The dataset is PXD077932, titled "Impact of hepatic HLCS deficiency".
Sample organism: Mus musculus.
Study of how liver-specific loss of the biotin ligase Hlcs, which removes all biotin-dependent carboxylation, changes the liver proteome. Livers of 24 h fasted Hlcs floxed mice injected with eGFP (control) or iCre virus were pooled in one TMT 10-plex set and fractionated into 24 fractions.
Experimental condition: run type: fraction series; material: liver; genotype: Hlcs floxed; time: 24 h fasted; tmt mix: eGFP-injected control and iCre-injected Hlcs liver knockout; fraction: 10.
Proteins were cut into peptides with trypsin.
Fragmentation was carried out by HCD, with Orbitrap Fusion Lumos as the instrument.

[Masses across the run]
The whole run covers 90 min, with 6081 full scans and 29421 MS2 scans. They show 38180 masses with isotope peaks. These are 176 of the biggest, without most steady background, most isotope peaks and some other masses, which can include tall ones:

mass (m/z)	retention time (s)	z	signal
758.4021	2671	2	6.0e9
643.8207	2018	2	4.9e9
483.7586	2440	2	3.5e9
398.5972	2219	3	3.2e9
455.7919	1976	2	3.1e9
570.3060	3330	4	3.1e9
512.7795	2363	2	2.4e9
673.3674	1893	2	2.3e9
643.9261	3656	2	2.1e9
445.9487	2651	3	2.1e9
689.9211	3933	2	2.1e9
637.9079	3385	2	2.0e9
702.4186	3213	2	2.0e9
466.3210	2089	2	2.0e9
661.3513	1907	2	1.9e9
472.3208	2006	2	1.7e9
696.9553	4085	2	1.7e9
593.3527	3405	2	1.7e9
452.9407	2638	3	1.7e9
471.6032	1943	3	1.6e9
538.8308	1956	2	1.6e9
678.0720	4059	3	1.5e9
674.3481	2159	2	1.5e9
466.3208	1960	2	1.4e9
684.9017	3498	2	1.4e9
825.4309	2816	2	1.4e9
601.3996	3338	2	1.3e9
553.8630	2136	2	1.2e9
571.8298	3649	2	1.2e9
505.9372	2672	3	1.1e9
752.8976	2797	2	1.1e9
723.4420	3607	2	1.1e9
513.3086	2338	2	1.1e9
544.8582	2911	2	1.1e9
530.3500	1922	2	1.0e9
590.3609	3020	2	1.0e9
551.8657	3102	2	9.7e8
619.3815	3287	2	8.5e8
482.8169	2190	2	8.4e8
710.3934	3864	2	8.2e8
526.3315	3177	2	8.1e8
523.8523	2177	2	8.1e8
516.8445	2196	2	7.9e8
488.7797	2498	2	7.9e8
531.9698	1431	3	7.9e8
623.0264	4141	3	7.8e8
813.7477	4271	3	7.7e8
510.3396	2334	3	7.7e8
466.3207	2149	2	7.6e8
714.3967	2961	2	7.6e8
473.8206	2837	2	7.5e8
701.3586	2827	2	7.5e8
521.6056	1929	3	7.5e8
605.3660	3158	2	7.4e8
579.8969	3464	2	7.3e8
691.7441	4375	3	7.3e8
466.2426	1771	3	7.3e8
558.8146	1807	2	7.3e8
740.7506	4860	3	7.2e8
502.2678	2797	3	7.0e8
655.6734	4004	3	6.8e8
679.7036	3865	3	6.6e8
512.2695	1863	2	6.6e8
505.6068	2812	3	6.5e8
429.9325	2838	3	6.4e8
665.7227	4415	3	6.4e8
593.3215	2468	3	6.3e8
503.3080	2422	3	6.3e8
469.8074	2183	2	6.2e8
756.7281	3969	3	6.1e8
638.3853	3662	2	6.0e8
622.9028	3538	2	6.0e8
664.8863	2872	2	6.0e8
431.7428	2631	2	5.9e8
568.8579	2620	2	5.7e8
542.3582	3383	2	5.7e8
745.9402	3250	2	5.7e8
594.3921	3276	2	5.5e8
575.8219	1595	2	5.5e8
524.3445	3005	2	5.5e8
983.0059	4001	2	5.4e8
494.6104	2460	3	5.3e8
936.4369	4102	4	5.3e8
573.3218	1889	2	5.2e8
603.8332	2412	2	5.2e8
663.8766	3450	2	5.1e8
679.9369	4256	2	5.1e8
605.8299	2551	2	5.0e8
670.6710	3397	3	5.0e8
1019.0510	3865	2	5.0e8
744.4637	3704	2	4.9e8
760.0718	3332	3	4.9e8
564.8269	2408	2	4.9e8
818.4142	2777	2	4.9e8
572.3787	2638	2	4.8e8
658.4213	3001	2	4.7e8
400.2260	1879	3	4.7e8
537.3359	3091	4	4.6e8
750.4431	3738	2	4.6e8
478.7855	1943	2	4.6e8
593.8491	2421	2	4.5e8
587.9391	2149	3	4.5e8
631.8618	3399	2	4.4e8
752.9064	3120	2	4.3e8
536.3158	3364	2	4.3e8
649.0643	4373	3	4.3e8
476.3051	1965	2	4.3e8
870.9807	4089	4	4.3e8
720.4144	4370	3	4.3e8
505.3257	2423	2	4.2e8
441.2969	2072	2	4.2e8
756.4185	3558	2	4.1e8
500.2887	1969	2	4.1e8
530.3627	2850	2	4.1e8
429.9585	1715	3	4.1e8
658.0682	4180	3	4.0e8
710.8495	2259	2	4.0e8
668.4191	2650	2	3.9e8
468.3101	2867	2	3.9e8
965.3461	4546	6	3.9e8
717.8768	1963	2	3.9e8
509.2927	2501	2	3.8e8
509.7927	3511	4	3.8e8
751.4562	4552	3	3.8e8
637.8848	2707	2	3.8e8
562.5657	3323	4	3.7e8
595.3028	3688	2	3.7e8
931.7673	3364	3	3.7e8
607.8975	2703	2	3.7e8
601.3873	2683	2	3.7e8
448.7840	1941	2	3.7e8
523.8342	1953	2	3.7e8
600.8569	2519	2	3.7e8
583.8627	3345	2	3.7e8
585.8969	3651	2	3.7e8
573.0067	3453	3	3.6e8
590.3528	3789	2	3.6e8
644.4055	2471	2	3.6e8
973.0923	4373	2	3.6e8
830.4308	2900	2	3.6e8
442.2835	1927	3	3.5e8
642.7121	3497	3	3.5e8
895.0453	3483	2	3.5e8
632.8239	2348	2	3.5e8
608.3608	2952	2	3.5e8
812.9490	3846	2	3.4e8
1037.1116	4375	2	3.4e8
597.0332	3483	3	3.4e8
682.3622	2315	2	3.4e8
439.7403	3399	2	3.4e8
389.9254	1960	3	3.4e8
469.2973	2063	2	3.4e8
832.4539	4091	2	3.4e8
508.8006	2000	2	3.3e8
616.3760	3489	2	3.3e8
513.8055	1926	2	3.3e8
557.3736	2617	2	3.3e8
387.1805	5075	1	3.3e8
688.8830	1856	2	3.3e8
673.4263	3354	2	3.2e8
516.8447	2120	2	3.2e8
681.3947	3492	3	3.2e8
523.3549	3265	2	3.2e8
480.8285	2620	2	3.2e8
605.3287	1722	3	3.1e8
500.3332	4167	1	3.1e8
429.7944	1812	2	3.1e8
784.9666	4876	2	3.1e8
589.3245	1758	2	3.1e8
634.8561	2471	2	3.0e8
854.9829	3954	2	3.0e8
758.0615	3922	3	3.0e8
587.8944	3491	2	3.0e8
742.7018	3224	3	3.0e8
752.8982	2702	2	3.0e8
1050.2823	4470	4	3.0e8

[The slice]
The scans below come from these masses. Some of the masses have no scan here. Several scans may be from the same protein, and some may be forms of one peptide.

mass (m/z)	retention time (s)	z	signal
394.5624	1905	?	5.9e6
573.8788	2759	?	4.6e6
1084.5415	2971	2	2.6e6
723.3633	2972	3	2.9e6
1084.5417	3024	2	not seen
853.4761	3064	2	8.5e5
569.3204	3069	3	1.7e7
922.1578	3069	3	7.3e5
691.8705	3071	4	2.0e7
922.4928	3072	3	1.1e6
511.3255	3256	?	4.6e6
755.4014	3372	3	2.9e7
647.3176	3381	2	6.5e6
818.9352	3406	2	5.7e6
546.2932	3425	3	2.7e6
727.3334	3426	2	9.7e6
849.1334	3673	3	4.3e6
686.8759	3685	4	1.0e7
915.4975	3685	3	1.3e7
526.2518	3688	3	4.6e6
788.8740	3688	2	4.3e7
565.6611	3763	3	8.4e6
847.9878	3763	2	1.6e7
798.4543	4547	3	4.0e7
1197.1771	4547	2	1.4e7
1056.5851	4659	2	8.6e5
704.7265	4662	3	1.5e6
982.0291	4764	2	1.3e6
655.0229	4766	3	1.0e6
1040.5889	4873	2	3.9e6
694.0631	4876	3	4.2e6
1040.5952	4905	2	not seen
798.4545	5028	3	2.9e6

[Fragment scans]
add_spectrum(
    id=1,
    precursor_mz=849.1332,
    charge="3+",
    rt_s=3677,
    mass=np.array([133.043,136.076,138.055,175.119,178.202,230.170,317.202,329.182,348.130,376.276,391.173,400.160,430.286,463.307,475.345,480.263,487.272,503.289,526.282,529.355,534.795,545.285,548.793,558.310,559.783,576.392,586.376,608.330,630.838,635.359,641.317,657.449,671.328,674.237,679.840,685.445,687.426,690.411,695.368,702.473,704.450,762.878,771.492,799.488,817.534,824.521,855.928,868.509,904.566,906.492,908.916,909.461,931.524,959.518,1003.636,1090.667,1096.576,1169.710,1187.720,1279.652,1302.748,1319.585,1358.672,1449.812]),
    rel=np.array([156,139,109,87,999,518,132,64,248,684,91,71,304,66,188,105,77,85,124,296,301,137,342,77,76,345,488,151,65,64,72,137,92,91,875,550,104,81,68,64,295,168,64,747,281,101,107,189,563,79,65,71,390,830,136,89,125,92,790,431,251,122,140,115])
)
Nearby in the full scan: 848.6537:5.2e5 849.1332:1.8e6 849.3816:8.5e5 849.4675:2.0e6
Peak identities: 376.28 = y1; 475.35 = y2; 576.39 = y3; 704.45 = y4; 817.53 = y5; 904.57 = y6; 1003.64 = y7; 1090.67 = y8; 1187.72 = y9; 1302.75 = y10; 1449.81 = y11; 317.20 = b1; 430.29 = b2; 529.36 = b3; 586.38 = b4; 685.45 = b5; 799.49 = b6; 959.52 = b7; 1096.58 = b8; 548.79 = b8(2+); 1358.67 = b10; 679.84 = b10(2+); 687.43 = y4-NH3; 1169.71 = y9-H2O; 671.33 = b10-NH3(2+); 762.88 = b12-H2O(2+); 855.93 = b14-H2O(2+); 657.45 = a5; 771.49 = a6; 931.52 = a7; 329.18 = internal-SLQ; 400.16 = internal-HFD; 133.04 = immonium C(cam); 230.17 = intact tag
Leading candidate: [TMT6plex]-SIVGVNC[Carbamidomethyl]HFDPSVSLQTVK[TMT6plex] (confident, 99%)

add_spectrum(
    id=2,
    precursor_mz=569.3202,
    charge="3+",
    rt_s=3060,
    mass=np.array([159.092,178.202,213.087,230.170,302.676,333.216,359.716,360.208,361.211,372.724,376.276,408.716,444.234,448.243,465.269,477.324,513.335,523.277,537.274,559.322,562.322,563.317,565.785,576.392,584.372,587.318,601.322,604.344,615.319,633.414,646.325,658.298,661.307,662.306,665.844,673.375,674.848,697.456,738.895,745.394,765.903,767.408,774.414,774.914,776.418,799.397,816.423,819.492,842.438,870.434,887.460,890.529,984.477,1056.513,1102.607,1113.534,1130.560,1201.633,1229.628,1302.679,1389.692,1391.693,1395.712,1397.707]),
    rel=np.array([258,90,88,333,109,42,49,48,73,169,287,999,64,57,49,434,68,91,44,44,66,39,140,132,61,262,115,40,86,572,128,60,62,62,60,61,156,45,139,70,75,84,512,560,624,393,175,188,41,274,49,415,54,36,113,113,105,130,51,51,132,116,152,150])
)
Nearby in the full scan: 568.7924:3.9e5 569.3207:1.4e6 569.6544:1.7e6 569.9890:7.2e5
Peak identities: 376.28 = y1; 477.32 = y2; 576.39 = y3; 633.41 = y4; 819.49 = y5; 890.53 = y6; 1102.61 = y8; 673.38 = y10(2+); 361.21 = b1; 448.24 = b2; 604.34 = b3; 302.68 = b3(2+); 816.42 = b5; 408.72 = b5(2+); 887.46 = b6; 444.23 = b6(2+); 537.27 = b7(2+); 1130.56 = b8; 565.79 = b8(2+); 1229.63 = b9; 615.32 = b9(2+); 665.84 = b10(2+); 587.32 = b3-NH3; 799.40 = b5-NH3; 870.43 = b6-NH3; 1056.51 = b7-NH3; 1113.53 = b8-NH3; 333.22 = a1; 1201.63 = a9; 563.32 = prec-H2O(3+); 213.09 = internal-PD; 159.09 = immonium W; 230.17 = intact tag
Leading candidate: [TMT6plex]-MSRPDAWGVTK[TMT6plex] (confident, 99%)

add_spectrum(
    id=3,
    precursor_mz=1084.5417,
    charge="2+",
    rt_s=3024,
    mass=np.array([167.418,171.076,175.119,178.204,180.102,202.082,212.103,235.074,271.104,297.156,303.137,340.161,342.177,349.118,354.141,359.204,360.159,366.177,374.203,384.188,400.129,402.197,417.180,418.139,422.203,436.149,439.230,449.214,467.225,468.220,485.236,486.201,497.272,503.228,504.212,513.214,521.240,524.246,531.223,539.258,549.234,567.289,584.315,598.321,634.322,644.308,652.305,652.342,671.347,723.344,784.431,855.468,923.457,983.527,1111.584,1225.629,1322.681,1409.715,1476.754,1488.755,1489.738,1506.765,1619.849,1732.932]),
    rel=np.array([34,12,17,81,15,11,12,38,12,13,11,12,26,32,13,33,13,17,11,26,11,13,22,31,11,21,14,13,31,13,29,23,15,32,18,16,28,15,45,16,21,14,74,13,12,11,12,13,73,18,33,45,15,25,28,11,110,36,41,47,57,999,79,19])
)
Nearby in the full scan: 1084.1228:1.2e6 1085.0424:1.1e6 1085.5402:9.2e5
Peak identities: 175.12 = y1; 359.20 = y3; 584.32 = y5; 671.35 = y6; 784.43 = y7; 855.47 = y8; 983.53 = y9; 1111.58 = y10; 1225.63 = y11; 1322.68 = y12; 1409.72 = y13; 1506.77 = y14; 1619.85 = y15; 1732.93 = y16; 235.07 = b2; 349.12 = b4; 436.15 = b5; 549.23 = b6; 342.18 = y3-NH3; 567.29 = y5-NH3; 1488.76 = y14-H2O; 1489.74 = y14-NH3; 171.08 = b2-CH4SO; 418.14 = b5-H2O; 485.24 = b6-CH4SO; 531.22 = b6-H2O; 598.32 = b7-CH4SO; 644.31 = b7-H2O; 521.24 = a6; 202.08 = internal-SGG; 212.10 = internal-PN; 340.16 = internal-PNQ; 468.22 = internal-PNQQ; 524.25 = internal-PSPNQ; 539.26 = internal-PNQQA; 652.31 = internal-PSPNQQ; 652.34 = internal-PNQQAL
Leading candidate: M[Oxidation]SGGSLIPSPNQQALSPQPSR (confident, 99%)

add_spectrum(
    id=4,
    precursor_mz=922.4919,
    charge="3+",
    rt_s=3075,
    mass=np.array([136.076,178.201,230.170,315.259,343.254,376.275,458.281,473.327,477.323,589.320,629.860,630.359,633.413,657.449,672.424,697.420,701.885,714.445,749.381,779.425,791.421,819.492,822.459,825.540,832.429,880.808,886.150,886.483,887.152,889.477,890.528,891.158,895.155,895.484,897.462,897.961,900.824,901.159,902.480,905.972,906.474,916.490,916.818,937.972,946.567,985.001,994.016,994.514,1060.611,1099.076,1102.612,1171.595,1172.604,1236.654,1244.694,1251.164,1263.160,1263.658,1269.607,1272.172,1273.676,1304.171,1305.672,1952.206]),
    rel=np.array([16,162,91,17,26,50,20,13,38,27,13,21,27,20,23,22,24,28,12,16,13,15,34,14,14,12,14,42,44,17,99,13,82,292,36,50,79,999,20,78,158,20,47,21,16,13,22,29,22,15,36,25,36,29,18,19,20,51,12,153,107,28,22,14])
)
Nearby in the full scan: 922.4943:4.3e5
Peak identities: 376.28 = y1; 477.32 = y2; 633.41 = y4; 819.49 = y5; 890.53 = y6; 1102.61 = y8; 629.86 = y9(2+); 343.25 = b1; 714.45 = b5; 937.97 = b15(2+); 697.42 = b5-NH3; 315.26 = a1; 473.33 = a3; 900.82 = prec-CH4SO(3+); 916.49 = prec-NH3(3+); 136.08 = immonium Y; 230.17 = intact tag; 630.36 = y9(2+) 13C; 901.16 = prec-CH4SO(3+) 13C; 916.82 = prec-NH3(3+) 13C
Leading candidate: [TMT6plex]-IASGRPYNPSM[Oxidation]SRPDAWGVTK[TMT6plex] picked at isotope +1 (fairly confident, 85%)

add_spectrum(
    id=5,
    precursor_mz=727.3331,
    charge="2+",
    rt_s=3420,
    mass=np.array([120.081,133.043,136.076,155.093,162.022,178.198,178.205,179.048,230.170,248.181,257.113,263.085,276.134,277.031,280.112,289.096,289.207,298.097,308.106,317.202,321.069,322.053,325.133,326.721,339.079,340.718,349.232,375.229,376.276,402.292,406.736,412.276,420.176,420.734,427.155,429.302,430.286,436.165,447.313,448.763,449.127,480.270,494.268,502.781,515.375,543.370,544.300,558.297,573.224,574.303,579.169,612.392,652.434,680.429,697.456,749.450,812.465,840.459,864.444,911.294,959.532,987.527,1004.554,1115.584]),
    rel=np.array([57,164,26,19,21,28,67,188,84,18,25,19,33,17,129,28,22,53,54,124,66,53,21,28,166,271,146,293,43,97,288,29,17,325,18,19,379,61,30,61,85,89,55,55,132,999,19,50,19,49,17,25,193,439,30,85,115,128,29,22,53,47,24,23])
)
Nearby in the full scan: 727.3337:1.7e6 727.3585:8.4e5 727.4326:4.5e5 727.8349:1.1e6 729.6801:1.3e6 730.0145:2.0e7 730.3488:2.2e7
Peak identities: 179.05 = y1; 339.08 = y2; 911.29 = y6; 317.20 = b1; 430.29 = b2; 543.37 = b3; 680.43 = b4; 340.72 = b4(2+); 840.46 = b5; 420.73 = b5(2+); 987.53 = b6; 494.27 = b6(2+); 1115.58 = b7; 558.30 = b7(2+); 321.07 = y2-H2O; 449.13 = y3-H2O; 412.28 = b2-H2O; 289.21 = a1; 402.29 = a2; 515.38 = a3; 652.43 = a4; 812.47 = a5; 959.53 = a6; 276.13 = internal-FQ; 280.11 = internal-C[Carbamidomethyl]F-CO; 289.10 = internal-QC[Carbamidomethyl]; 298.10 = internal-HC[Carbamidomethyl]; 308.11 = internal-C[Carbamidomethyl]F; 436.17 = internal-C[Carbamidomethyl]FQ; 573.22 = internal-HC[Carbamidomethyl]FQ; 120.08 = immonium F; 133.04 = immonium C(cam); 230.17 = intact tag
Leading candidate: [TMT6plex]-SLLHC[Carbamidomethyl]FQC[Carbamidomethyl]C[Carbamidomethyl] (confident, 99%)

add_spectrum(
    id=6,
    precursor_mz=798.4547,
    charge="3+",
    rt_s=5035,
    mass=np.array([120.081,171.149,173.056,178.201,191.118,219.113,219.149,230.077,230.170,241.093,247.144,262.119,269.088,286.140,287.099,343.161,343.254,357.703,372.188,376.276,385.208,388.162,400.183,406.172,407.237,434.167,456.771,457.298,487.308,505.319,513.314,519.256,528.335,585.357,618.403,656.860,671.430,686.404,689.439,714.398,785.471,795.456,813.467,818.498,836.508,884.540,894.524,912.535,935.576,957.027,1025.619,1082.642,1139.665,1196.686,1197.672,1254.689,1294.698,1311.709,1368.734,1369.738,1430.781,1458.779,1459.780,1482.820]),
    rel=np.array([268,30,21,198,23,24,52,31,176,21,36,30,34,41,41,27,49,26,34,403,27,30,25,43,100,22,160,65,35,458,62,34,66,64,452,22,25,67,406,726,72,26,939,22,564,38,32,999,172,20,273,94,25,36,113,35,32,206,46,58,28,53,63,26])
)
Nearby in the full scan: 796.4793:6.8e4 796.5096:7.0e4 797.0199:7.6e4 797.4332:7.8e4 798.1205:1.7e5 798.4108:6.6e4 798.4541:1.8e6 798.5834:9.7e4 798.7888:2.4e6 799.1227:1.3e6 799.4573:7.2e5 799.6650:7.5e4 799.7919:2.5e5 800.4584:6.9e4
Peak identities: 376.28 = y1; 505.32 = y2; 618.40 = y3; 689.44 = y4; 836.51 = y5; 935.58 = y6; 1139.67 = y8; 1196.69 = y9; 1368.73 = y11; 343.25 = b1; 457.30 = b2; 528.34 = b3; 585.36 = b4; 714.40 = b5; 813.47 = b6; 912.54 = b7; 1025.62 = b8; 1082.64 = b9; 1197.67 = b10; 1254.69 = b11; 1311.71 = b12; 1458.78 = b13; 487.31 = y2-H2O; 671.43 = y4-H2O; 818.50 = y5-H2O; 795.46 = b6-H2O; 894.52 = b7-H2O; 686.40 = a5; 785.47 = a6; 884.54 = a7; 1430.78 = a13; 173.06 = internal-GD; 191.12 = internal-FA-CO; 219.11 = internal-FA; 219.15 = internal-FV-CO; 230.08 = internal-GDG; 247.14 = internal-FV; 262.12 = internal-GGF; 286.14 = internal-GEV; 287.10 = internal-GDGG; 343.16 = internal-IGDG; 385.21 = internal-GEVV; 120.08 = immonium F; 230.17 = intact tag; 1369.74 = y11 13C; 1459.78 = b13 13C
Leading candidate: [TMT6plex]-LNAGEVVIGDGGFVFALEK[TMT6plex] (confident, 99%)

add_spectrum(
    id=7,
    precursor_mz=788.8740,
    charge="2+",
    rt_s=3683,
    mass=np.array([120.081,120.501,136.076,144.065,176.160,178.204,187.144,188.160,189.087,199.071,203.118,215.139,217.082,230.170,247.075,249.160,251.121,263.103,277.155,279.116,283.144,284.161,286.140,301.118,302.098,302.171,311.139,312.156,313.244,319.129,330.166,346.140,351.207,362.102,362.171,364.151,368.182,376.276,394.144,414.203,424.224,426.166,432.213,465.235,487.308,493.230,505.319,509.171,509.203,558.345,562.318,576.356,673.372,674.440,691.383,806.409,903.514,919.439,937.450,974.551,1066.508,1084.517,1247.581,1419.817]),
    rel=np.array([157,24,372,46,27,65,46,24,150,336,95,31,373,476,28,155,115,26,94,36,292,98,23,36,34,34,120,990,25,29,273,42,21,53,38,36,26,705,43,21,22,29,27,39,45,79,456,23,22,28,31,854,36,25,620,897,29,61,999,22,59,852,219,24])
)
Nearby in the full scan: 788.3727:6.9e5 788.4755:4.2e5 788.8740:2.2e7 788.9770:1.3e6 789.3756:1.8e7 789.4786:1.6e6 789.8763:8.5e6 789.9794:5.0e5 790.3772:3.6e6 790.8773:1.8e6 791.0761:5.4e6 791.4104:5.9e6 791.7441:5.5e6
Peak identities: 376.28 = y1; 505.32 = y2; 576.36 = y3; 691.38 = y4; 806.41 = y5; 937.45 = y6; 1084.52 = y7; 1247.58 = y8; 217.08 = b2; 330.17 = b3; 493.23 = b4; 487.31 = y2-H2O; 558.35 = y3-H2O; 673.37 = y4-H2O; 919.44 = y6-H2O; 1066.51 = y7-H2O; 199.07 = b2-H2O; 312.16 = b3-H2O; 189.09 = a2; 302.17 = a3; 465.24 = a4; 187.14 = internal-TL-CO; 215.14 = internal-TL; 247.08 = internal-MD; 249.16 = internal-LY-CO; 251.12 = internal-FM-CO; 277.16 = internal-LY; 279.12 = internal-FM; 283.14 = internal-YF-CO; 302.10 = internal-DDA; 311.14 = internal-YF; 362.10 = internal-MDD; 394.14 = internal-FMD; 424.22 = internal-LYF; 509.17 = internal-FMDD; 120.08 = immonium F; 136.08 = immonium Y; 230.17 = intact tag
Leading candidate: DTLYFMDDAEK[TMT6plex] (confident, 99%)

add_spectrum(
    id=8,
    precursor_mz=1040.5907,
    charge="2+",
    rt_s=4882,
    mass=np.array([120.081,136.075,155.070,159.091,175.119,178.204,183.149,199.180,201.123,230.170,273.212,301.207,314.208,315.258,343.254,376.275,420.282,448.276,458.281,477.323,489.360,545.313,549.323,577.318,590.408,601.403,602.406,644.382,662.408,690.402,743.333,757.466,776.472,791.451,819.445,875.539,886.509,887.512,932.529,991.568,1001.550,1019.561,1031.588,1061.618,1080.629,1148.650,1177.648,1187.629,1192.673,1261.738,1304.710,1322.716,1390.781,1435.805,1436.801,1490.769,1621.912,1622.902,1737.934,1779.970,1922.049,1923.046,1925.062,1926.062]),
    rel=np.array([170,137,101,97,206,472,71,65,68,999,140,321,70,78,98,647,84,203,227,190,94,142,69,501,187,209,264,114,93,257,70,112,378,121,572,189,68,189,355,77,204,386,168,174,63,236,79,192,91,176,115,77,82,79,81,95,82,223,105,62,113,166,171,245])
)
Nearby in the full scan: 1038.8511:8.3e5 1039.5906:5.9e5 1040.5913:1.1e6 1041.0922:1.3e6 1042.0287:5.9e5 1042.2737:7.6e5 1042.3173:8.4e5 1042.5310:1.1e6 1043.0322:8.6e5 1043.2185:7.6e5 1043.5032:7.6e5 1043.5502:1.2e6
Peak identities: 376.28 = y1; 477.32 = y2; 590.41 = y3; 776.47 = y5; 875.54 = y6; 1061.62 = y7; 1148.65 = y8; 1261.74 = y9; 1390.78 = y10; 1779.97 = y13; 301.21 = b1; 448.28 = b2; 577.32 = b3; 690.40 = b4; 819.45 = b5; 932.53 = b6; 1019.56 = b7; 1304.71 = b9; 1490.77 = b11; 1001.55 = b7-H2O; 1187.63 = b8-H2O; 273.21 = a1; 420.28 = a2; 549.32 = a3; 662.41 = a4; 791.45 = a5; 991.57 = a7; 1031.59 = prec-H2O(2+); 201.12 = internal-LS; 120.08 = immonium F; 159.09 = immonium W; 230.17 = intact tag
Leading candidate: [TMT6plex]-AFELELSWVGELTK[TMT6plex] (confident, 99%)

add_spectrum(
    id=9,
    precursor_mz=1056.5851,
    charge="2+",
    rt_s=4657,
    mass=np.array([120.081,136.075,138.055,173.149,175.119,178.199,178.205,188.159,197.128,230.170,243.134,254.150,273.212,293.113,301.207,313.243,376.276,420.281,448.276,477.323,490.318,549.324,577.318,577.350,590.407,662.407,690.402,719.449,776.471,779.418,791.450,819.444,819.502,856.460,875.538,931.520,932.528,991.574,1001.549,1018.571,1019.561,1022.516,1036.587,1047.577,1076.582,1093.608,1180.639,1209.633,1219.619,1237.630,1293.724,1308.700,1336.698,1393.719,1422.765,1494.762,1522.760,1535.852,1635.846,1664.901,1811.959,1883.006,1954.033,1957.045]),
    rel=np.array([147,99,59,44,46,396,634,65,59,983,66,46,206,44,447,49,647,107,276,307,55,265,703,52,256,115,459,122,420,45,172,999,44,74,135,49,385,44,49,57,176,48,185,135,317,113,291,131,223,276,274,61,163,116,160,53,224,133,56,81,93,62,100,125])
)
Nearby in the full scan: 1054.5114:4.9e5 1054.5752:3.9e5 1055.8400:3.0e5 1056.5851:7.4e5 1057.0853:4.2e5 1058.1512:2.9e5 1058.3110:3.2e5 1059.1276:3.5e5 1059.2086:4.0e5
Compared with scan 8, the neutral mass is about 31.99 Da heavier. Recurring here: scan 8's b5, b6, b7, y1, y2, y3, y5 and y6. Shifted by that mass: that scan's b9 to 1336.70, b11 to 1522.76, y7 to 1093.61, y8 to 1180.64, y9 to 1293.72.
Peak identities: 376.28 = y1; 477.32 = y2; 590.41 = y3; 719.45 = y4; 776.47 = y5; 875.54 = y6; 1093.61 = y7; 1180.64 = y8; 1293.72 = y9; 1422.77 = y10; 1535.85 = y11; 1664.90 = y12; 1811.96 = y13; 301.21 = b1; 448.28 = b2; 577.32 = b3; 690.40 = b4; 819.44 = b5; 932.53 = b6; 1019.56 = b7; 1237.63 = b8; 1336.70 = b9; 1393.72 = b10; 1522.76 = b11; 1635.85 = b12; 1076.58 = y7-NH3; 1001.55 = b7-H2O; 1219.62 = b8-H2O; 273.21 = a1; 420.28 = a2; 549.32 = a3; 662.41 = a4; 791.45 = a5; 1209.63 = a8; 1308.70 = a9; 1494.76 = a11; 1047.58 = prec-H2O(2+); 243.13 = internal-EL; 120.08 = immonium F; 230.17 = intact tag
Leading candidate: [TMT6plex]-AFELELSW[Dioxidation]VGELTK[TMT6plex] (fairly confident, 90%)

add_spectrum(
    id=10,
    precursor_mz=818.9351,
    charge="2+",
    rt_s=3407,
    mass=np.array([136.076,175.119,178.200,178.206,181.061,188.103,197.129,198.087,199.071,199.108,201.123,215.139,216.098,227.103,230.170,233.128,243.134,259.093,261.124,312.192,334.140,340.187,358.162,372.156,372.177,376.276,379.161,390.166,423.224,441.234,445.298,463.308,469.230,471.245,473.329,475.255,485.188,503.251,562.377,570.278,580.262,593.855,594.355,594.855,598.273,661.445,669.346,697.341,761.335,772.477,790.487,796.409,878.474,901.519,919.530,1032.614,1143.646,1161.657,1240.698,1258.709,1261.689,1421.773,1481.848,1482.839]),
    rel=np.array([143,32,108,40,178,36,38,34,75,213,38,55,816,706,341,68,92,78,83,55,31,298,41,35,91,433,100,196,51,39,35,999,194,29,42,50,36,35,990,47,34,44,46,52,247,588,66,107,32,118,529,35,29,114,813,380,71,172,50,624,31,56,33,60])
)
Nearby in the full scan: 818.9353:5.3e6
Peak identities: 376.28 = y1; 463.31 = y2; 562.38 = y3; 661.45 = y4; 790.49 = y5; 919.53 = y6; 1032.61 = y7; 1161.66 = y8; 1258.71 = y9; 1421.77 = y10; 216.10 = b2; 379.16 = b3; 445.30 = y2-H2O; 772.48 = y5-H2O; 901.52 = y6-H2O; 1143.65 = y8-H2O; 1240.70 = y9-H2O; 198.09 = b2-H2O; 199.07 = b2-NH3; 188.10 = a2; 199.11 = internal-PE-CO; 215.14 = internal-EI-CO; 227.10 = internal-PE; 233.13 = internal-YP-CO; 243.13 = internal-EI; 259.09 = internal-EE; 261.12 = internal-YP; 340.19 = internal-PEI; 358.16 = internal-EEV; 372.16 = internal-YPE-H2O; 372.18 = internal-EIE; 390.17 = internal-YPE; 469.23 = internal-PEIE; 471.25 = internal-IEEV; 503.25 = internal-YPEI; 598.27 = internal-PEIEE; 697.34 = internal-PEIEEV; 136.08 = immonium Y; 230.17 = intact tag
Leading candidate: SQYPEIEEVVSK[TMT6plex] (confident, 99%)

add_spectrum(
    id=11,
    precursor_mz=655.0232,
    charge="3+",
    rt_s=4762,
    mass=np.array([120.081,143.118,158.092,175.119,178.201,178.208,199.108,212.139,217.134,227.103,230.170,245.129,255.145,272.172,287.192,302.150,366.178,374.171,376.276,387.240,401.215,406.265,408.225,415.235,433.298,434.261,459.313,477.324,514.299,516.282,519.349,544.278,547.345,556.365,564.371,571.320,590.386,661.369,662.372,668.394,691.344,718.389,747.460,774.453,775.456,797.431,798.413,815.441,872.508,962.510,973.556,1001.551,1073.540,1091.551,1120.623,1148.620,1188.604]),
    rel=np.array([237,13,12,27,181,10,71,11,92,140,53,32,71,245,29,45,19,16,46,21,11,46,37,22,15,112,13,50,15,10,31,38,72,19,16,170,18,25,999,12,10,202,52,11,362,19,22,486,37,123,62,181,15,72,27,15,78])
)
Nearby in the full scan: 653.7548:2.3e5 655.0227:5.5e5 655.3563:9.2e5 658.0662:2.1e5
Peak identities: 175.12 = y1; 272.17 = y2; 401.22 = y3; 514.30 = y4; 571.32 = y5; 718.39 = y6; 815.44 = y7; 408.23 = y7(2+); 962.51 = y8; 1091.55 = y9; 1188.60 = y10; 287.19 = b1; 434.26 = b2; 547.35 = b3; 662.37 = b4; 775.46 = b5; 872.51 = b6; 1001.55 = b7; 1148.62 = b8; 158.09 = y1-NH3; 255.15 = y2-NH3; 797.43 = y7-H2O; 798.41 = y7-NH3; 1073.54 = y9-H2O; 406.27 = a2; 519.35 = a3; 747.46 = a5; 973.56 = a7; 1120.62 = a8; 199.11 = internal-PE-CO; 217.13 = internal-FP-CO; 227.10 = internal-PE; 245.13 = internal-FP; 302.15 = internal-PFG; 374.17 = internal-PEF; 415.24 = internal-PFGL; 544.28 = internal-PFGLE; 120.08 = immonium F; 230.17 = intact tag
Leading candidate: [TMT6plex]-GFIDLPEFPFGLEPR (confident, 99%)

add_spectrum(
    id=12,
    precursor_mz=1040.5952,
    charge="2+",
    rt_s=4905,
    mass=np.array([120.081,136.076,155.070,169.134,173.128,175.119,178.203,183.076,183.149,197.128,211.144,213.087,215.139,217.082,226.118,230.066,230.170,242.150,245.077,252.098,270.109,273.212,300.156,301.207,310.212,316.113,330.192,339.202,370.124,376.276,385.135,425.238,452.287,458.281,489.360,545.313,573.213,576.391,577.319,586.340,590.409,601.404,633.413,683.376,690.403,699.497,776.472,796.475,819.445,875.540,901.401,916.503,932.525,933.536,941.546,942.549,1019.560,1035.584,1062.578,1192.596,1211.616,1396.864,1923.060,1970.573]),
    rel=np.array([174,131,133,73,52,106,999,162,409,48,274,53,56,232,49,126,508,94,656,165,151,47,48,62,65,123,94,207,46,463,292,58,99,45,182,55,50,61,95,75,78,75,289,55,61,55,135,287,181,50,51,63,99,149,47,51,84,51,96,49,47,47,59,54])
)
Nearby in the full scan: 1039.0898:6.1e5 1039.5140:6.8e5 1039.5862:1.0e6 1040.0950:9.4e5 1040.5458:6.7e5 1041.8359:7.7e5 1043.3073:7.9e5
Same precursor as scan 8 and at about the same time. The peaks in common include that scan's b4, b5, b6, b7, y1, y3, y5 and y6.
Peak identities: 376.28 = y1; 590.41 = y3; 776.47 = y5; 875.54 = y6; 301.21 = b1; 577.32 = b3; 690.40 = b4; 819.45 = b5; 932.53 = b6; 1019.56 = b7; 273.21 = a1; 120.08 = immonium F; 230.17 = intact tag
Leading candidate: [TMT6plex]-AFELELSWVGELTK[TMT6plex] (fairly confident, 95%)

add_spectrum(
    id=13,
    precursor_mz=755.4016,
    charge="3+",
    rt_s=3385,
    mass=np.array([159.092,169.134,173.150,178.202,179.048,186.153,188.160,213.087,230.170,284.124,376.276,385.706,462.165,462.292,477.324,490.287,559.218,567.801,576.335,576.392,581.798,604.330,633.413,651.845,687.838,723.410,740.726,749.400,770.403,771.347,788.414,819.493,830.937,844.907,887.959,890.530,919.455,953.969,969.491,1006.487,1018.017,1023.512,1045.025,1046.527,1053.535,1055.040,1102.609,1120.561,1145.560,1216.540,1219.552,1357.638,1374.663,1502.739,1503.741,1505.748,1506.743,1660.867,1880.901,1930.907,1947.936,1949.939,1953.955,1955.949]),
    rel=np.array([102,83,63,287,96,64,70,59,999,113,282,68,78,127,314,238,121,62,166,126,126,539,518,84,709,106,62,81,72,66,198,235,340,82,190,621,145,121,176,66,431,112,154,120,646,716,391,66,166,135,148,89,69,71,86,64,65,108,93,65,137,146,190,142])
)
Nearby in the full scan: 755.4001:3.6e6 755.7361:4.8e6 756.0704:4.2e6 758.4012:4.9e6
Relative to scan 2, this peptide measures about 558.24 Da heavier. Shared peaks include scan 2's y1, y2, y3, y4, y5, y6 and y8. Shifted by that mass, divided by the ion's charge: that scan's b1 to 919.46 (b6 here), b2 to 1006.49 (b7 here), b3(2+) to 581.80 (b8(2+) here), b5 to 1374.66 (b10 here), b5(2+) to 687.84 (b10(2+) here).
Peak identities: 376.28 = y1; 477.32 = y2; 576.39 = y3; 633.41 = y4; 819.49 = y5; 890.53 = y6; 1102.61 = y8; 1660.87 = y13; 830.94 = y13(2+); 887.96 = y14(2+); 969.49 = y15(2+); 490.29 = b2; 604.33 = b3; 788.41 = b5; 919.46 = b6; 1006.49 = b7; 581.80 = b8(2+); 1374.66 = b10; 687.84 = b10(2+); 844.91 = b13(2+); 770.40 = b5-H2O; 1145.56 = b8-NH3; 1357.64 = b10-NH3; 462.29 = a2; 576.34 = a3; 749.40 = prec-H2O(3+); 213.09 = internal-PD; 284.12 = internal-PDA; 159.09 = immonium W; 230.17 = intact tag
Leading candidate: [TMT6plex]-PYNPSMSRPDAWGVTK[TMT6plex] (confident, 99%)

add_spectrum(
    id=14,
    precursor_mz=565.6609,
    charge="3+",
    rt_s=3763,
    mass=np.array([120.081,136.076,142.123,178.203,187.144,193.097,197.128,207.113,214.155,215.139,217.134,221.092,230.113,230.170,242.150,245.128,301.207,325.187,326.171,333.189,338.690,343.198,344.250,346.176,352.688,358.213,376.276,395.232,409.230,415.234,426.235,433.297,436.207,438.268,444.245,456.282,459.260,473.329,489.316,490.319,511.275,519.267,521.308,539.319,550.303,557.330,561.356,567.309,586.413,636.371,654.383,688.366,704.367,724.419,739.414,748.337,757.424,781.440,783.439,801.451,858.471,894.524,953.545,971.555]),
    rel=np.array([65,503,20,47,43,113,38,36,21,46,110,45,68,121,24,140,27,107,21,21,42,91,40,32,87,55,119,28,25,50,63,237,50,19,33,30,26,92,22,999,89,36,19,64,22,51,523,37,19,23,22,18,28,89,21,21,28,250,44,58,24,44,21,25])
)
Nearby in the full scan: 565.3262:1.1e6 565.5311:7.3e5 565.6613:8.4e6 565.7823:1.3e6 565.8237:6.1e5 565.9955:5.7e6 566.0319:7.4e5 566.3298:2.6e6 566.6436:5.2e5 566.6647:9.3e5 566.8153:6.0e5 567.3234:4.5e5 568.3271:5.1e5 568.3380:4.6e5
Peak identities: 376.28 = y1; 433.30 = y2; 490.32 = y3; 561.36 = y4; 724.42 = y5; 781.44 = y6; 894.52 = y7; 215.14 = b2; 343.20 = b3; 456.28 = b4; 557.33 = b5; 654.38 = b6; 801.45 = b7; 971.56 = b9; 197.13 = b2-H2O; 325.19 = b3-H2O; 326.17 = b3-NH3; 438.27 = b4-H2O; 539.32 = b5-H2O; 636.37 = b6-H2O; 783.44 = b7-H2O; 953.55 = b9-H2O; 187.14 = a2; 193.10 = internal-GY-CO; 214.16 = internal-QL-CO; 217.13 = internal-PF-CO; 221.09 = internal-GY; 230.11 = internal-TQ; 242.15 = internal-QL; 245.13 = internal-PF; 346.18 = internal-TPF; 358.21 = internal-PFI; 415.23 = internal-PFIG; 444.25 = internal-TQLT; 459.26 = internal-LTPF; 120.08 = immonium F; 136.08 = immonium Y; 230.17 = intact tag
Leading candidate: ITQLTPFIGYAGGK[TMT6plex] (confident, 99%)

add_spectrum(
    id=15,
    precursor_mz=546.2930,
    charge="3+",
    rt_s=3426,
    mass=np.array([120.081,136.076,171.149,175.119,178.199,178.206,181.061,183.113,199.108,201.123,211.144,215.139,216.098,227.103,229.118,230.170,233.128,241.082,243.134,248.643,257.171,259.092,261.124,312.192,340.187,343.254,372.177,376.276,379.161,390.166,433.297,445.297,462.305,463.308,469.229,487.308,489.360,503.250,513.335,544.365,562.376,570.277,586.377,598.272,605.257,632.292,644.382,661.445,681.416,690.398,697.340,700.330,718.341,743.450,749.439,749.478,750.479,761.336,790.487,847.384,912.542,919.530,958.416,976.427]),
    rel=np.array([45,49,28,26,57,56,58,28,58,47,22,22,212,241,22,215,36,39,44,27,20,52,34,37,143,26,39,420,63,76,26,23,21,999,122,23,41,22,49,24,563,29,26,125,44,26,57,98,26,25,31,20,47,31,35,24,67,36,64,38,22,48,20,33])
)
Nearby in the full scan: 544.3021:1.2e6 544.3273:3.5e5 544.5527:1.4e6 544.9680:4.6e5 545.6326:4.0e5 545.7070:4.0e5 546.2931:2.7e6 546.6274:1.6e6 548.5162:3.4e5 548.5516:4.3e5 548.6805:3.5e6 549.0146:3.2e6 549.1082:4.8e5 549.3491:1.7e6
The same neutral mass as scan 10, at another charge and at about the same time. The peaks in common include scan 10's b2, b3, y1, y2, y3, y4, y5 and y6.
Peak identities: 376.28 = y1; 463.31 = y2; 562.38 = y3; 661.45 = y4; 790.49 = y5; 919.53 = y6; 216.10 = b2; 379.16 = b3; 605.26 = b5; 718.34 = b6; 847.38 = b7; 976.43 = b8; 445.30 = y2-H2O; 544.37 = y3-H2O; 700.33 = b6-H2O; 958.42 = b8-H2O; 199.11 = internal-PE-CO; 201.12 = internal-EV-CO; 215.14 = internal-EI-CO; 227.10 = internal-PE; 229.12 = internal-EV; 233.13 = internal-YP-CO; 241.08 = internal-EE-H2O; 243.13 = internal-EI; 259.09 = internal-EE; 261.12 = internal-YP; 340.19 = internal-PEI; 372.18 = internal-EIE; 390.17 = internal-YPE; 469.23 = internal-PEIE; 503.25 = internal-YPEI; 598.27 = internal-PEIEE; 697.34 = internal-PEIEEV; 136.08 = immonium Y; 230.17 = intact tag
Leading candidate: SQYPEIEEVVSK[TMT6plex] (confident, 99%)

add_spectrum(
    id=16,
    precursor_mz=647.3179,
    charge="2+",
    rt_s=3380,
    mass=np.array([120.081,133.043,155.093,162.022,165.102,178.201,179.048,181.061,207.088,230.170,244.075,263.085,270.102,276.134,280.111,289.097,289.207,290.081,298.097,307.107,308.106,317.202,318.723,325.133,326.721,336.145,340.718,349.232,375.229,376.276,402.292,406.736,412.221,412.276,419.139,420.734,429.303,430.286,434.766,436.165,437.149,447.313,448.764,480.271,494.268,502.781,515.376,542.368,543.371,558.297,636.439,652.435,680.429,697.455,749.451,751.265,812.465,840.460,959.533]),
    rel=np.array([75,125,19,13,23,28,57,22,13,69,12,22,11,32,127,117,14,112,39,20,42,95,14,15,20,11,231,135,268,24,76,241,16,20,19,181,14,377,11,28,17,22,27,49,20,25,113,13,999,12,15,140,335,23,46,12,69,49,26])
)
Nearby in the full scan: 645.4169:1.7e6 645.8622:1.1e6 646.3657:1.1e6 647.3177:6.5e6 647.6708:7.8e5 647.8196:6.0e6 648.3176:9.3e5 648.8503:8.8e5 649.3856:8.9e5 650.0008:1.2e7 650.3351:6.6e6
Relative to scan 5, the neutral mass is about 160.03 Da lighter. Shared peaks include scan 5's b3, b4, b4(2+), b5, b5(2+), b6(2+), b7(2+) and y1. Moved by the same mass: that scan's y6 to 751.27 (y5 here).
Peak identities: 179.05 = y1; 307.11 = y2; 751.27 = y5; 317.20 = b1; 430.29 = b2; 543.37 = b3; 680.43 = b4; 340.72 = b4(2+); 840.46 = b5; 420.73 = b5(2+); 494.27 = b6(2+); 558.30 = b7(2+); 289.10 = y2-H2O; 290.08 = y2-NH3; 436.17 = y3-H2O; 437.15 = y3-NH3; 412.28 = b2-H2O; 289.21 = a1; 402.29 = a2; 515.38 = a3; 652.44 = a4; 812.47 = a5; 270.10 = internal-HC[Carbamidomethyl]-CO; 276.13 = internal-FQ; 280.11 = internal-C[Carbamidomethyl]F-CO; 298.10 = internal-HC[Carbamidomethyl]; 308.11 = internal-C[Carbamidomethyl]F; 120.08 = immonium F; 133.04 = immonium C(cam); 230.17 = intact tag
Leading candidate: [TMT6plex]-SLLHC[Carbamidomethyl]FQC[Carbamidomethyl] (confident, 99%)

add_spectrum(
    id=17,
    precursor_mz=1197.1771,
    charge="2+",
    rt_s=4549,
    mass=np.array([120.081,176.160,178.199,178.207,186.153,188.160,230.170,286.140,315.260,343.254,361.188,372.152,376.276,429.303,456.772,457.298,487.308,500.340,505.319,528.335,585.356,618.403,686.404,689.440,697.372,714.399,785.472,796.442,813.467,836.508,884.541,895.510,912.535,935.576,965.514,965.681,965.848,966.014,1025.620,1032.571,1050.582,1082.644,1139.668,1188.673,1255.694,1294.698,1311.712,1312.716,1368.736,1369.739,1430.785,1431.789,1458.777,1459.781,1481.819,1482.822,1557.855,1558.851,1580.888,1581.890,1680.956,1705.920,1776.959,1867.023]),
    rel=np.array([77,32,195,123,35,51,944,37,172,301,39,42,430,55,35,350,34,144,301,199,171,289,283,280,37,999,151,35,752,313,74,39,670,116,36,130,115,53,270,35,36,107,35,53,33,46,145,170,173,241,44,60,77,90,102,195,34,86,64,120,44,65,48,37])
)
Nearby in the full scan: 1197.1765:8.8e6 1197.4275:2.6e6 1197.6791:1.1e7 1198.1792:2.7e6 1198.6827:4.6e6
Same neutral mass as scan 6, at another charge, but 8 min earlier. Recurring here: scan 6's y1, y2, y3, y4, y5, y6, y8 and y11.
Peak identities: 376.28 = y1; 505.32 = y2; 618.40 = y3; 689.44 = y4; 836.51 = y5; 935.58 = y6; 1139.67 = y8; 1368.74 = y11; 1481.82 = y12; 1580.89 = y13; 343.25 = b1; 457.30 = b2; 528.34 = b3; 585.36 = b4; 714.40 = b5; 813.47 = b6; 912.54 = b7; 1025.62 = b8; 1082.64 = b9; 1311.71 = b12; 1458.78 = b13; 1557.86 = b14; 487.31 = y2-H2O; 697.37 = b5-NH3; 796.44 = b6-NH3; 895.51 = b7-NH3; 315.26 = a1; 429.30 = a2; 500.34 = a3; 686.40 = a5; 785.47 = a6; 884.54 = a7; 1430.79 = a13; 1188.67 = prec-NH3(2+); 286.14 = internal-GEV; 361.19 = internal-GGFV; 372.15 = internal-NAGE; 120.08 = immonium F; 230.17 = intact tag; 1312.72 = b12 13C; 1369.74 = y11 13C; 1431.79 = a13 13C; 1459.78 = b13 13C; 1581.89 = y13 13C
Leading candidate: [TMT6plex]-LNAGEVVIGDGGFVFALEK[TMT6plex] (confident, 99%)

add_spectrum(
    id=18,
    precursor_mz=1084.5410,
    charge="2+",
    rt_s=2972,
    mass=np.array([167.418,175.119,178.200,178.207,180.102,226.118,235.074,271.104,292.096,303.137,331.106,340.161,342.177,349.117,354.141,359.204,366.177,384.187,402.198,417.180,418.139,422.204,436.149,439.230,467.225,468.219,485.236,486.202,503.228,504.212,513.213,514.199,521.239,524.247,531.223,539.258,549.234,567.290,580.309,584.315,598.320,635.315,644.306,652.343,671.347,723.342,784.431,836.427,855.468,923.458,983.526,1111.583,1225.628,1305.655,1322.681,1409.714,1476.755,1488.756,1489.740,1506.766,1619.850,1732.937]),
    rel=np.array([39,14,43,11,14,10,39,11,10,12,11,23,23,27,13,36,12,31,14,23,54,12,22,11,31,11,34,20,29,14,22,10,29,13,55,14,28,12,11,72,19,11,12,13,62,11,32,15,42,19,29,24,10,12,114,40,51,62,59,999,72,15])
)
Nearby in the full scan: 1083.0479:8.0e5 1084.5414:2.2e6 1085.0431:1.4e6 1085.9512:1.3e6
The same precursor as scan 3. Shared peaks include that scan's y9, y10, y11, y12, y13, y14, y15 and y16.
Peak identities: 175.12 = y1; 359.20 = y3; 584.32 = y5; 671.35 = y6; 784.43 = y7; 855.47 = y8; 983.53 = y9; 1111.58 = y10; 1225.63 = y11; 1322.68 = y12; 1409.71 = y13; 1506.77 = y14; 1619.85 = y15; 1732.94 = y16; 235.07 = b2; 292.10 = b3; 349.12 = b4; 436.15 = b5; 549.23 = b6; 342.18 = y3-NH3; 567.29 = y5-NH3; 1305.66 = y12-NH3; 1488.76 = y14-H2O; 1489.74 = y14-NH3; 331.11 = b4-H2O; 418.14 = b5-H2O; 485.24 = b6-CH4SO; 531.22 = b6-H2O; 598.32 = b7-CH4SO; 644.31 = b7-H2O; 521.24 = a6; 226.12 = internal-PQ; 340.16 = internal-PNQ; 468.22 = internal-PNQQ; 524.25 = internal-PSPNQ; 539.26 = internal-PNQQA; 652.34 = internal-PNQQAL
Leading candidate: M[Oxidation]SGGSLIPSPNQQALSPQPSR (confident, 99%)

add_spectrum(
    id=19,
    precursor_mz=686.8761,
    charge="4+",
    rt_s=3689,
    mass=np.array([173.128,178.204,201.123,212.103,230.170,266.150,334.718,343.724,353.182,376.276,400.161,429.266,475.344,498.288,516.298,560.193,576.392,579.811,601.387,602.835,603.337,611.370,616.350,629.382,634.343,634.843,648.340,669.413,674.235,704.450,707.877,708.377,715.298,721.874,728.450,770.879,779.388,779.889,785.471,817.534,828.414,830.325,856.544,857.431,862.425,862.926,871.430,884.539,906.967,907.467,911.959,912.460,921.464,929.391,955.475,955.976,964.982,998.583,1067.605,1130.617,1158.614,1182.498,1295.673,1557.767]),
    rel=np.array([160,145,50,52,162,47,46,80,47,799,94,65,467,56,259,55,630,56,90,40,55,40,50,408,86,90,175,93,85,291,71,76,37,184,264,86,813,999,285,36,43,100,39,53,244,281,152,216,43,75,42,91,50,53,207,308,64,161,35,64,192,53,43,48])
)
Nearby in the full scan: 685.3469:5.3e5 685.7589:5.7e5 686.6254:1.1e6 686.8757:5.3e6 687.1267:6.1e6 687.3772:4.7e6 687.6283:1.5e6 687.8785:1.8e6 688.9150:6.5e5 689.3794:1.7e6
Relative to scan 1, this peptide measures about 199.10 Da heavier. Shared peaks include that scan's y1, y2, y3, y4 and y5. Shifted by that mass: that scan's b1 to 516.30 (b4 here), b2 to 629.38 (b5 here), b3 to 728.45 (b6 here), b4 to 785.47 (b7 here), b5 to 884.54 (b8 here).
Peak identities: 376.28 = y1; 475.34 = y2; 576.39 = y3; 704.45 = y4; 817.53 = y5; 579.81 = y19(4+); 429.27 = b3; 516.30 = b4; 629.38 = b5; 728.45 = b6; 785.47 = b7; 884.54 = b8; 998.58 = b9; 1158.61 = b10; 1295.67 = b11; 648.34 = b11(2+); 721.87 = b12(2+); 1557.77 = b13; 779.39 = b13(2+); 871.43 = b15(2+); 343.72 = y4-H2O(2+); 498.29 = b4-H2O; 611.37 = b5-H2O; 770.88 = b13-NH3(2+); 862.43 = b15-H2O(2+); 911.96 = b16-H2O(2+); 955.48 = b17-H2O(2+); 955.98 = b17-NH3(2+); 601.39 = a5; 856.54 = a8; 1130.62 = a10; 173.13 = internal-SI-CO; 201.12 = internal-SI; 400.16 = internal-HFD; 560.19 = internal-C[Carbamidomethyl]HFD; 230.17 = intact tag; 779.89 = b13(2+) 13C; 862.93 = b15-H2O(2+) 13C; 912.46 = b16-H2O(2+) 13C
Leading candidate: [TMT6plex]-AGASIVGVNC[Carbamidomethyl]HFDPSVSLQTVK[TMT6plex] (confident, 99%)

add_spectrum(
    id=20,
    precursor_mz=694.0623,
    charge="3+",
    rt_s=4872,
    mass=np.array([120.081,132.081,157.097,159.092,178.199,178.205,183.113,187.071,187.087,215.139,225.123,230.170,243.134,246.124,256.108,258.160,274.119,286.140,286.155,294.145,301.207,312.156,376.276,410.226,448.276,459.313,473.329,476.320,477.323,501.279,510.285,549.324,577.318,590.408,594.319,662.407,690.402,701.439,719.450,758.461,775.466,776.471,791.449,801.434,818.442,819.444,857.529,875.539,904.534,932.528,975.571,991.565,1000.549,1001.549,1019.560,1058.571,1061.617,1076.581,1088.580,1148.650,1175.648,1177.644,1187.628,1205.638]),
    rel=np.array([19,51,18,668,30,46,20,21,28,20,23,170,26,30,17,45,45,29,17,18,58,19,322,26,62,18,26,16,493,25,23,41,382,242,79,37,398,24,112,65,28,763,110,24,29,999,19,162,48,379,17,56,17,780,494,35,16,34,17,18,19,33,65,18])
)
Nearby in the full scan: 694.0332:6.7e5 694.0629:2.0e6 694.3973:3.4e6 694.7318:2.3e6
Same neutral mass as scan 8, in a different charge state and at about the same time. Recurring here: scan 8's b7, y1, y2, y3, y5, y6, y7 and y8.
Peak identities: 376.28 = y1; 477.32 = y2; 590.41 = y3; 719.45 = y4; 776.47 = y5; 875.54 = y6; 1061.62 = y7; 1148.65 = y8; 301.21 = b1; 448.28 = b2; 577.32 = b3; 690.40 = b4; 819.44 = b5; 932.53 = b6; 1019.56 = b7; 1205.64 = b8; 459.31 = y2-H2O; 701.44 = y4-H2O; 758.46 = y5-H2O; 857.53 = y6-H2O; 801.43 = b5-H2O; 1001.55 = b7-H2O; 1187.63 = b8-H2O; 549.32 = a3; 662.41 = a4; 791.45 = a5; 904.53 = a6; 991.57 = a7; 1177.64 = a8; 157.10 = internal-VG; 187.07 = internal-GE; 215.14 = internal-LT; 225.12 = internal-EL-H2O; 243.13 = internal-EL; 246.12 = internal-SW-CO; 256.11 = internal-SW-H2O; 258.16 = internal-WV-CO; 274.12 = internal-SW; 286.14 = internal-VGE; 286.16 = internal-WV; 120.08 = immonium F; 159.09 = immonium W; 230.17 = intact tag
Leading candidate: [TMT6plex]-AFELELSWVGELTK[TMT6plex] (confident, 99%)

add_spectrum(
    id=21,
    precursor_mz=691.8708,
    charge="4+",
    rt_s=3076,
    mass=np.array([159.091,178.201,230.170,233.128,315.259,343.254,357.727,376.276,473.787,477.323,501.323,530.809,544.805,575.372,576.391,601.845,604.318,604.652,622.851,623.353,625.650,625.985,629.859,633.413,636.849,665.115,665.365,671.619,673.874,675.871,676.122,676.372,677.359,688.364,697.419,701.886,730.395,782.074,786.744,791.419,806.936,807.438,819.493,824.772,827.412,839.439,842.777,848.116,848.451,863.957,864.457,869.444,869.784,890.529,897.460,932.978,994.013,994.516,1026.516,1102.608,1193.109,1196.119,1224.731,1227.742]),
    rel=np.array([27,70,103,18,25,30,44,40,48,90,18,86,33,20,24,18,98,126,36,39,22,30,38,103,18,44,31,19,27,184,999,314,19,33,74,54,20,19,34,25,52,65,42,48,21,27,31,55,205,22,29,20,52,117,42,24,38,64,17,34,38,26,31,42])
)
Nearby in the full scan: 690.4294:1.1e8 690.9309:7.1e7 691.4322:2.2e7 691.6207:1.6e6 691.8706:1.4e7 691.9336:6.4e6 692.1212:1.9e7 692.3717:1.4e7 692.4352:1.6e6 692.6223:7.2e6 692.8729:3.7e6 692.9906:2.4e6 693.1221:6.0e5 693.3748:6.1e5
Compared with scan 13, this peptide measures about 500.27 Da heavier. Recurring here: that scan's y1, y2, y3, y4, y5, y6 and y8.
Peak identities: 376.28 = y1; 477.32 = y2; 576.39 = y3; 633.41 = y4; 819.49 = y5; 890.53 = y6; 1102.61 = y8; 629.86 = y9(2+); 343.25 = b1; 501.32 = b3; 357.73 = b5(2+); 544.81 = b8(2+); 636.85 = b10(2+); 625.65 = b15(3+); 697.42 = b5-NH3; 315.26 = a1; 675.87 = prec-CH4SO(4+); 159.09 = immonium W; 230.17 = intact tag; 625.99 = b15(3+) 13C
Leading candidate: [TMT6plex]-IASGRPYNPSM[Oxidation]SRPDAWGVTK[TMT6plex] (confident, 99%)

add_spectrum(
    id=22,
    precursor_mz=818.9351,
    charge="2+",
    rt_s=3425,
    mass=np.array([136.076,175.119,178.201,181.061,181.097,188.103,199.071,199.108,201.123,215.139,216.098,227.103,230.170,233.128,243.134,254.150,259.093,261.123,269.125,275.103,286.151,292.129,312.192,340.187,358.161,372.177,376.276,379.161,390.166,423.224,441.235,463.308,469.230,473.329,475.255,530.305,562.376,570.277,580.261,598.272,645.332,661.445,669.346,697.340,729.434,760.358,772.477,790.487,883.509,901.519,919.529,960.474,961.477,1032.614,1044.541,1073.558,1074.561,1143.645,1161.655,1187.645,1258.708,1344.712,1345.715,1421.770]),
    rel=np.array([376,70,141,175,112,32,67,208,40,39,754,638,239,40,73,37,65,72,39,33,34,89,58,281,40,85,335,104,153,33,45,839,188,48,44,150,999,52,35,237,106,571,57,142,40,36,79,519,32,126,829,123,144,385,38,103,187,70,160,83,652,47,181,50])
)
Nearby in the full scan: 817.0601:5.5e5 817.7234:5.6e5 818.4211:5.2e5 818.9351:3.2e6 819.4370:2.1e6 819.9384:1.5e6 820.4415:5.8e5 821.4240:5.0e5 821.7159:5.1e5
Same precursor as scan 10 and at about the same time. Recurring here: that scan's y3, y4, y5, y6, y7, y8, y9 and y10.
Peak identities: 376.28 = y1; 463.31 = y2; 562.38 = y3; 661.45 = y4; 790.49 = y5; 919.53 = y6; 1032.61 = y7; 1161.66 = y8; 1258.71 = y9; 1421.77 = y10; 216.10 = b2; 379.16 = b3; 772.48 = y5-H2O; 901.52 = y6-H2O; 1143.65 = y8-H2O; 199.07 = b2-NH3; 188.10 = a2; 199.11 = internal-PE-CO; 215.14 = internal-EI-CO; 227.10 = internal-PE; 233.13 = internal-YP-CO; 243.13 = internal-EI; 259.09 = internal-EE; 261.12 = internal-YP; 292.13 = internal-QY; 340.19 = internal-PEI; 358.16 = internal-EEV; 372.18 = internal-EIE; 390.17 = internal-YPE; 469.23 = internal-PEIE; 598.27 = internal-PEIEE; 697.34 = internal-PEIEEV; 136.08 = immonium Y; 230.17 = intact tag
Leading candidate: SQYPEIEEVVSK[TMT6plex] (confident, 99%)

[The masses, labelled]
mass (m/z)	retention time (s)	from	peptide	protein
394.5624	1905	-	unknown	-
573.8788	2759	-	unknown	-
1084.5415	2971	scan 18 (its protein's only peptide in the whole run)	M[Oxidation]SGGSLIPSPNQQALSPQPSR	Mavs (rests on one peptide)
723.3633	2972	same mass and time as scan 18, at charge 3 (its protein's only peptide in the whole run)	M[Oxidation]SGGSLIPSPNQQALSPQPSR	Mavs (rests on one peptide)
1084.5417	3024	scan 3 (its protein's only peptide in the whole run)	M[Oxidation]SGGSLIPSPNQQALSPQPSR	Mavs (rests on one peptide)
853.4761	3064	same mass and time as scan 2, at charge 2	[TMT6plex]-MSRPDAWGVTK[TMT6plex]	Bhmt
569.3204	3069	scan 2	[TMT6plex]-MSRPDAWGVTK[TMT6plex]	Bhmt
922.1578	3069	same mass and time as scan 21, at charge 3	[TMT6plex]-IASGRPYNPSM[Oxidation]SRPDAWGVTK[TMT6plex]	Bhmt
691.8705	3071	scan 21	[TMT6plex]-IASGRPYNPSM[Oxidation]SRPDAWGVTK[TMT6plex]	Bhmt
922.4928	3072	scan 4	[TMT6plex]-IASGRPYNPSM[Oxidation]SRPDAWGVTK[TMT6plex] picked at isotope +1	Bhmt
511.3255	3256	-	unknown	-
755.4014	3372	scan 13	[TMT6plex]-PYNPSMSRPDAWGVTK[TMT6plex]	Bhmt
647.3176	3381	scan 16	[TMT6plex]-SLLHC[Carbamidomethyl]FQC[Carbamidomethyl]	Slc27a2
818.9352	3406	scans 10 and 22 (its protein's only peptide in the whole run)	SQYPEIEEVVSK[TMT6plex]	Ndufaf4 (rests on one peptide)
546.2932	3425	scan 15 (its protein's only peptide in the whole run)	SQYPEIEEVVSK[TMT6plex]	Ndufaf4 (rests on one peptide)
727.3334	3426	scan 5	[TMT6plex]-SLLHC[Carbamidomethyl]FQC[Carbamidomethyl]C[Carbamidomethyl]	Slc27a2
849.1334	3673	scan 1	[TMT6plex]-SIVGVNC[Carbamidomethyl]HFDPSVSLQTVK[TMT6plex]	Bhmt
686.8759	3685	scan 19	[TMT6plex]-AGASIVGVNC[Carbamidomethyl]HFDPSVSLQTVK[TMT6plex]	Bhmt
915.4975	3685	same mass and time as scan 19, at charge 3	[TMT6plex]-AGASIVGVNC[Carbamidomethyl]HFDPSVSLQTVK[TMT6plex]	Bhmt
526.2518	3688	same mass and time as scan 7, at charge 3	DTLYFMDDAEK[TMT6plex]	Slc27a2
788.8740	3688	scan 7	DTLYFMDDAEK[TMT6plex]	Slc27a2
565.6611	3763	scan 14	ITQLTPFIGYAGGK[TMT6plex]	Slc27a2
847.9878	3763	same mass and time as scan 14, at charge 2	ITQLTPFIGYAGGK[TMT6plex]	Slc27a2
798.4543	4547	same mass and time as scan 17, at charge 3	[TMT6plex]-LNAGEVVIGDGGFVFALEK[TMT6plex]	Bhmt
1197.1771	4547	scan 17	[TMT6plex]-LNAGEVVIGDGGFVFALEK[TMT6plex]	Bhmt
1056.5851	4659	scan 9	[TMT6plex]-AFELELSW[Dioxidation]VGELTK[TMT6plex]	Psma3
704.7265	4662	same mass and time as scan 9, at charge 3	[TMT6plex]-AFELELSW[Dioxidation]VGELTK[TMT6plex]	Psma3
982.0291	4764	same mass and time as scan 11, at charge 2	[TMT6plex]-GFIDLPEFPFGLEPR	Bhmt
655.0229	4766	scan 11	[TMT6plex]-GFIDLPEFPFGLEPR	Bhmt
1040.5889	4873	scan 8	[TMT6plex]-AFELELSWVGELTK[TMT6plex]	Psma3
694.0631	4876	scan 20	[TMT6plex]-AFELELSWVGELTK[TMT6plex]	Psma3
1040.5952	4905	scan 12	[TMT6plex]-AFELELSWVGELTK[TMT6plex]	Psma3
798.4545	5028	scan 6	[TMT6plex]-LNAGEVVIGDGGFVFALEK[TMT6plex]	Bhmt

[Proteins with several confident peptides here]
- Scans 1, 2, 4, 6, 11, 13, 17, 19 and 21: 7 peptides of Betaine--homocysteine S-methyltransferase 1 (Bhmt, O35490). These scans cover residues 17-35, 208-229, 260-274 and 357-377 of its 407 residues.
- Scans 5, 7, 14 and 16: 4 peptides of Long-chain fatty acid transport protein 2 (Slc27a2, O35488). These scans cover residues 142-150, 429-442 and 590-600 of its 620 residues.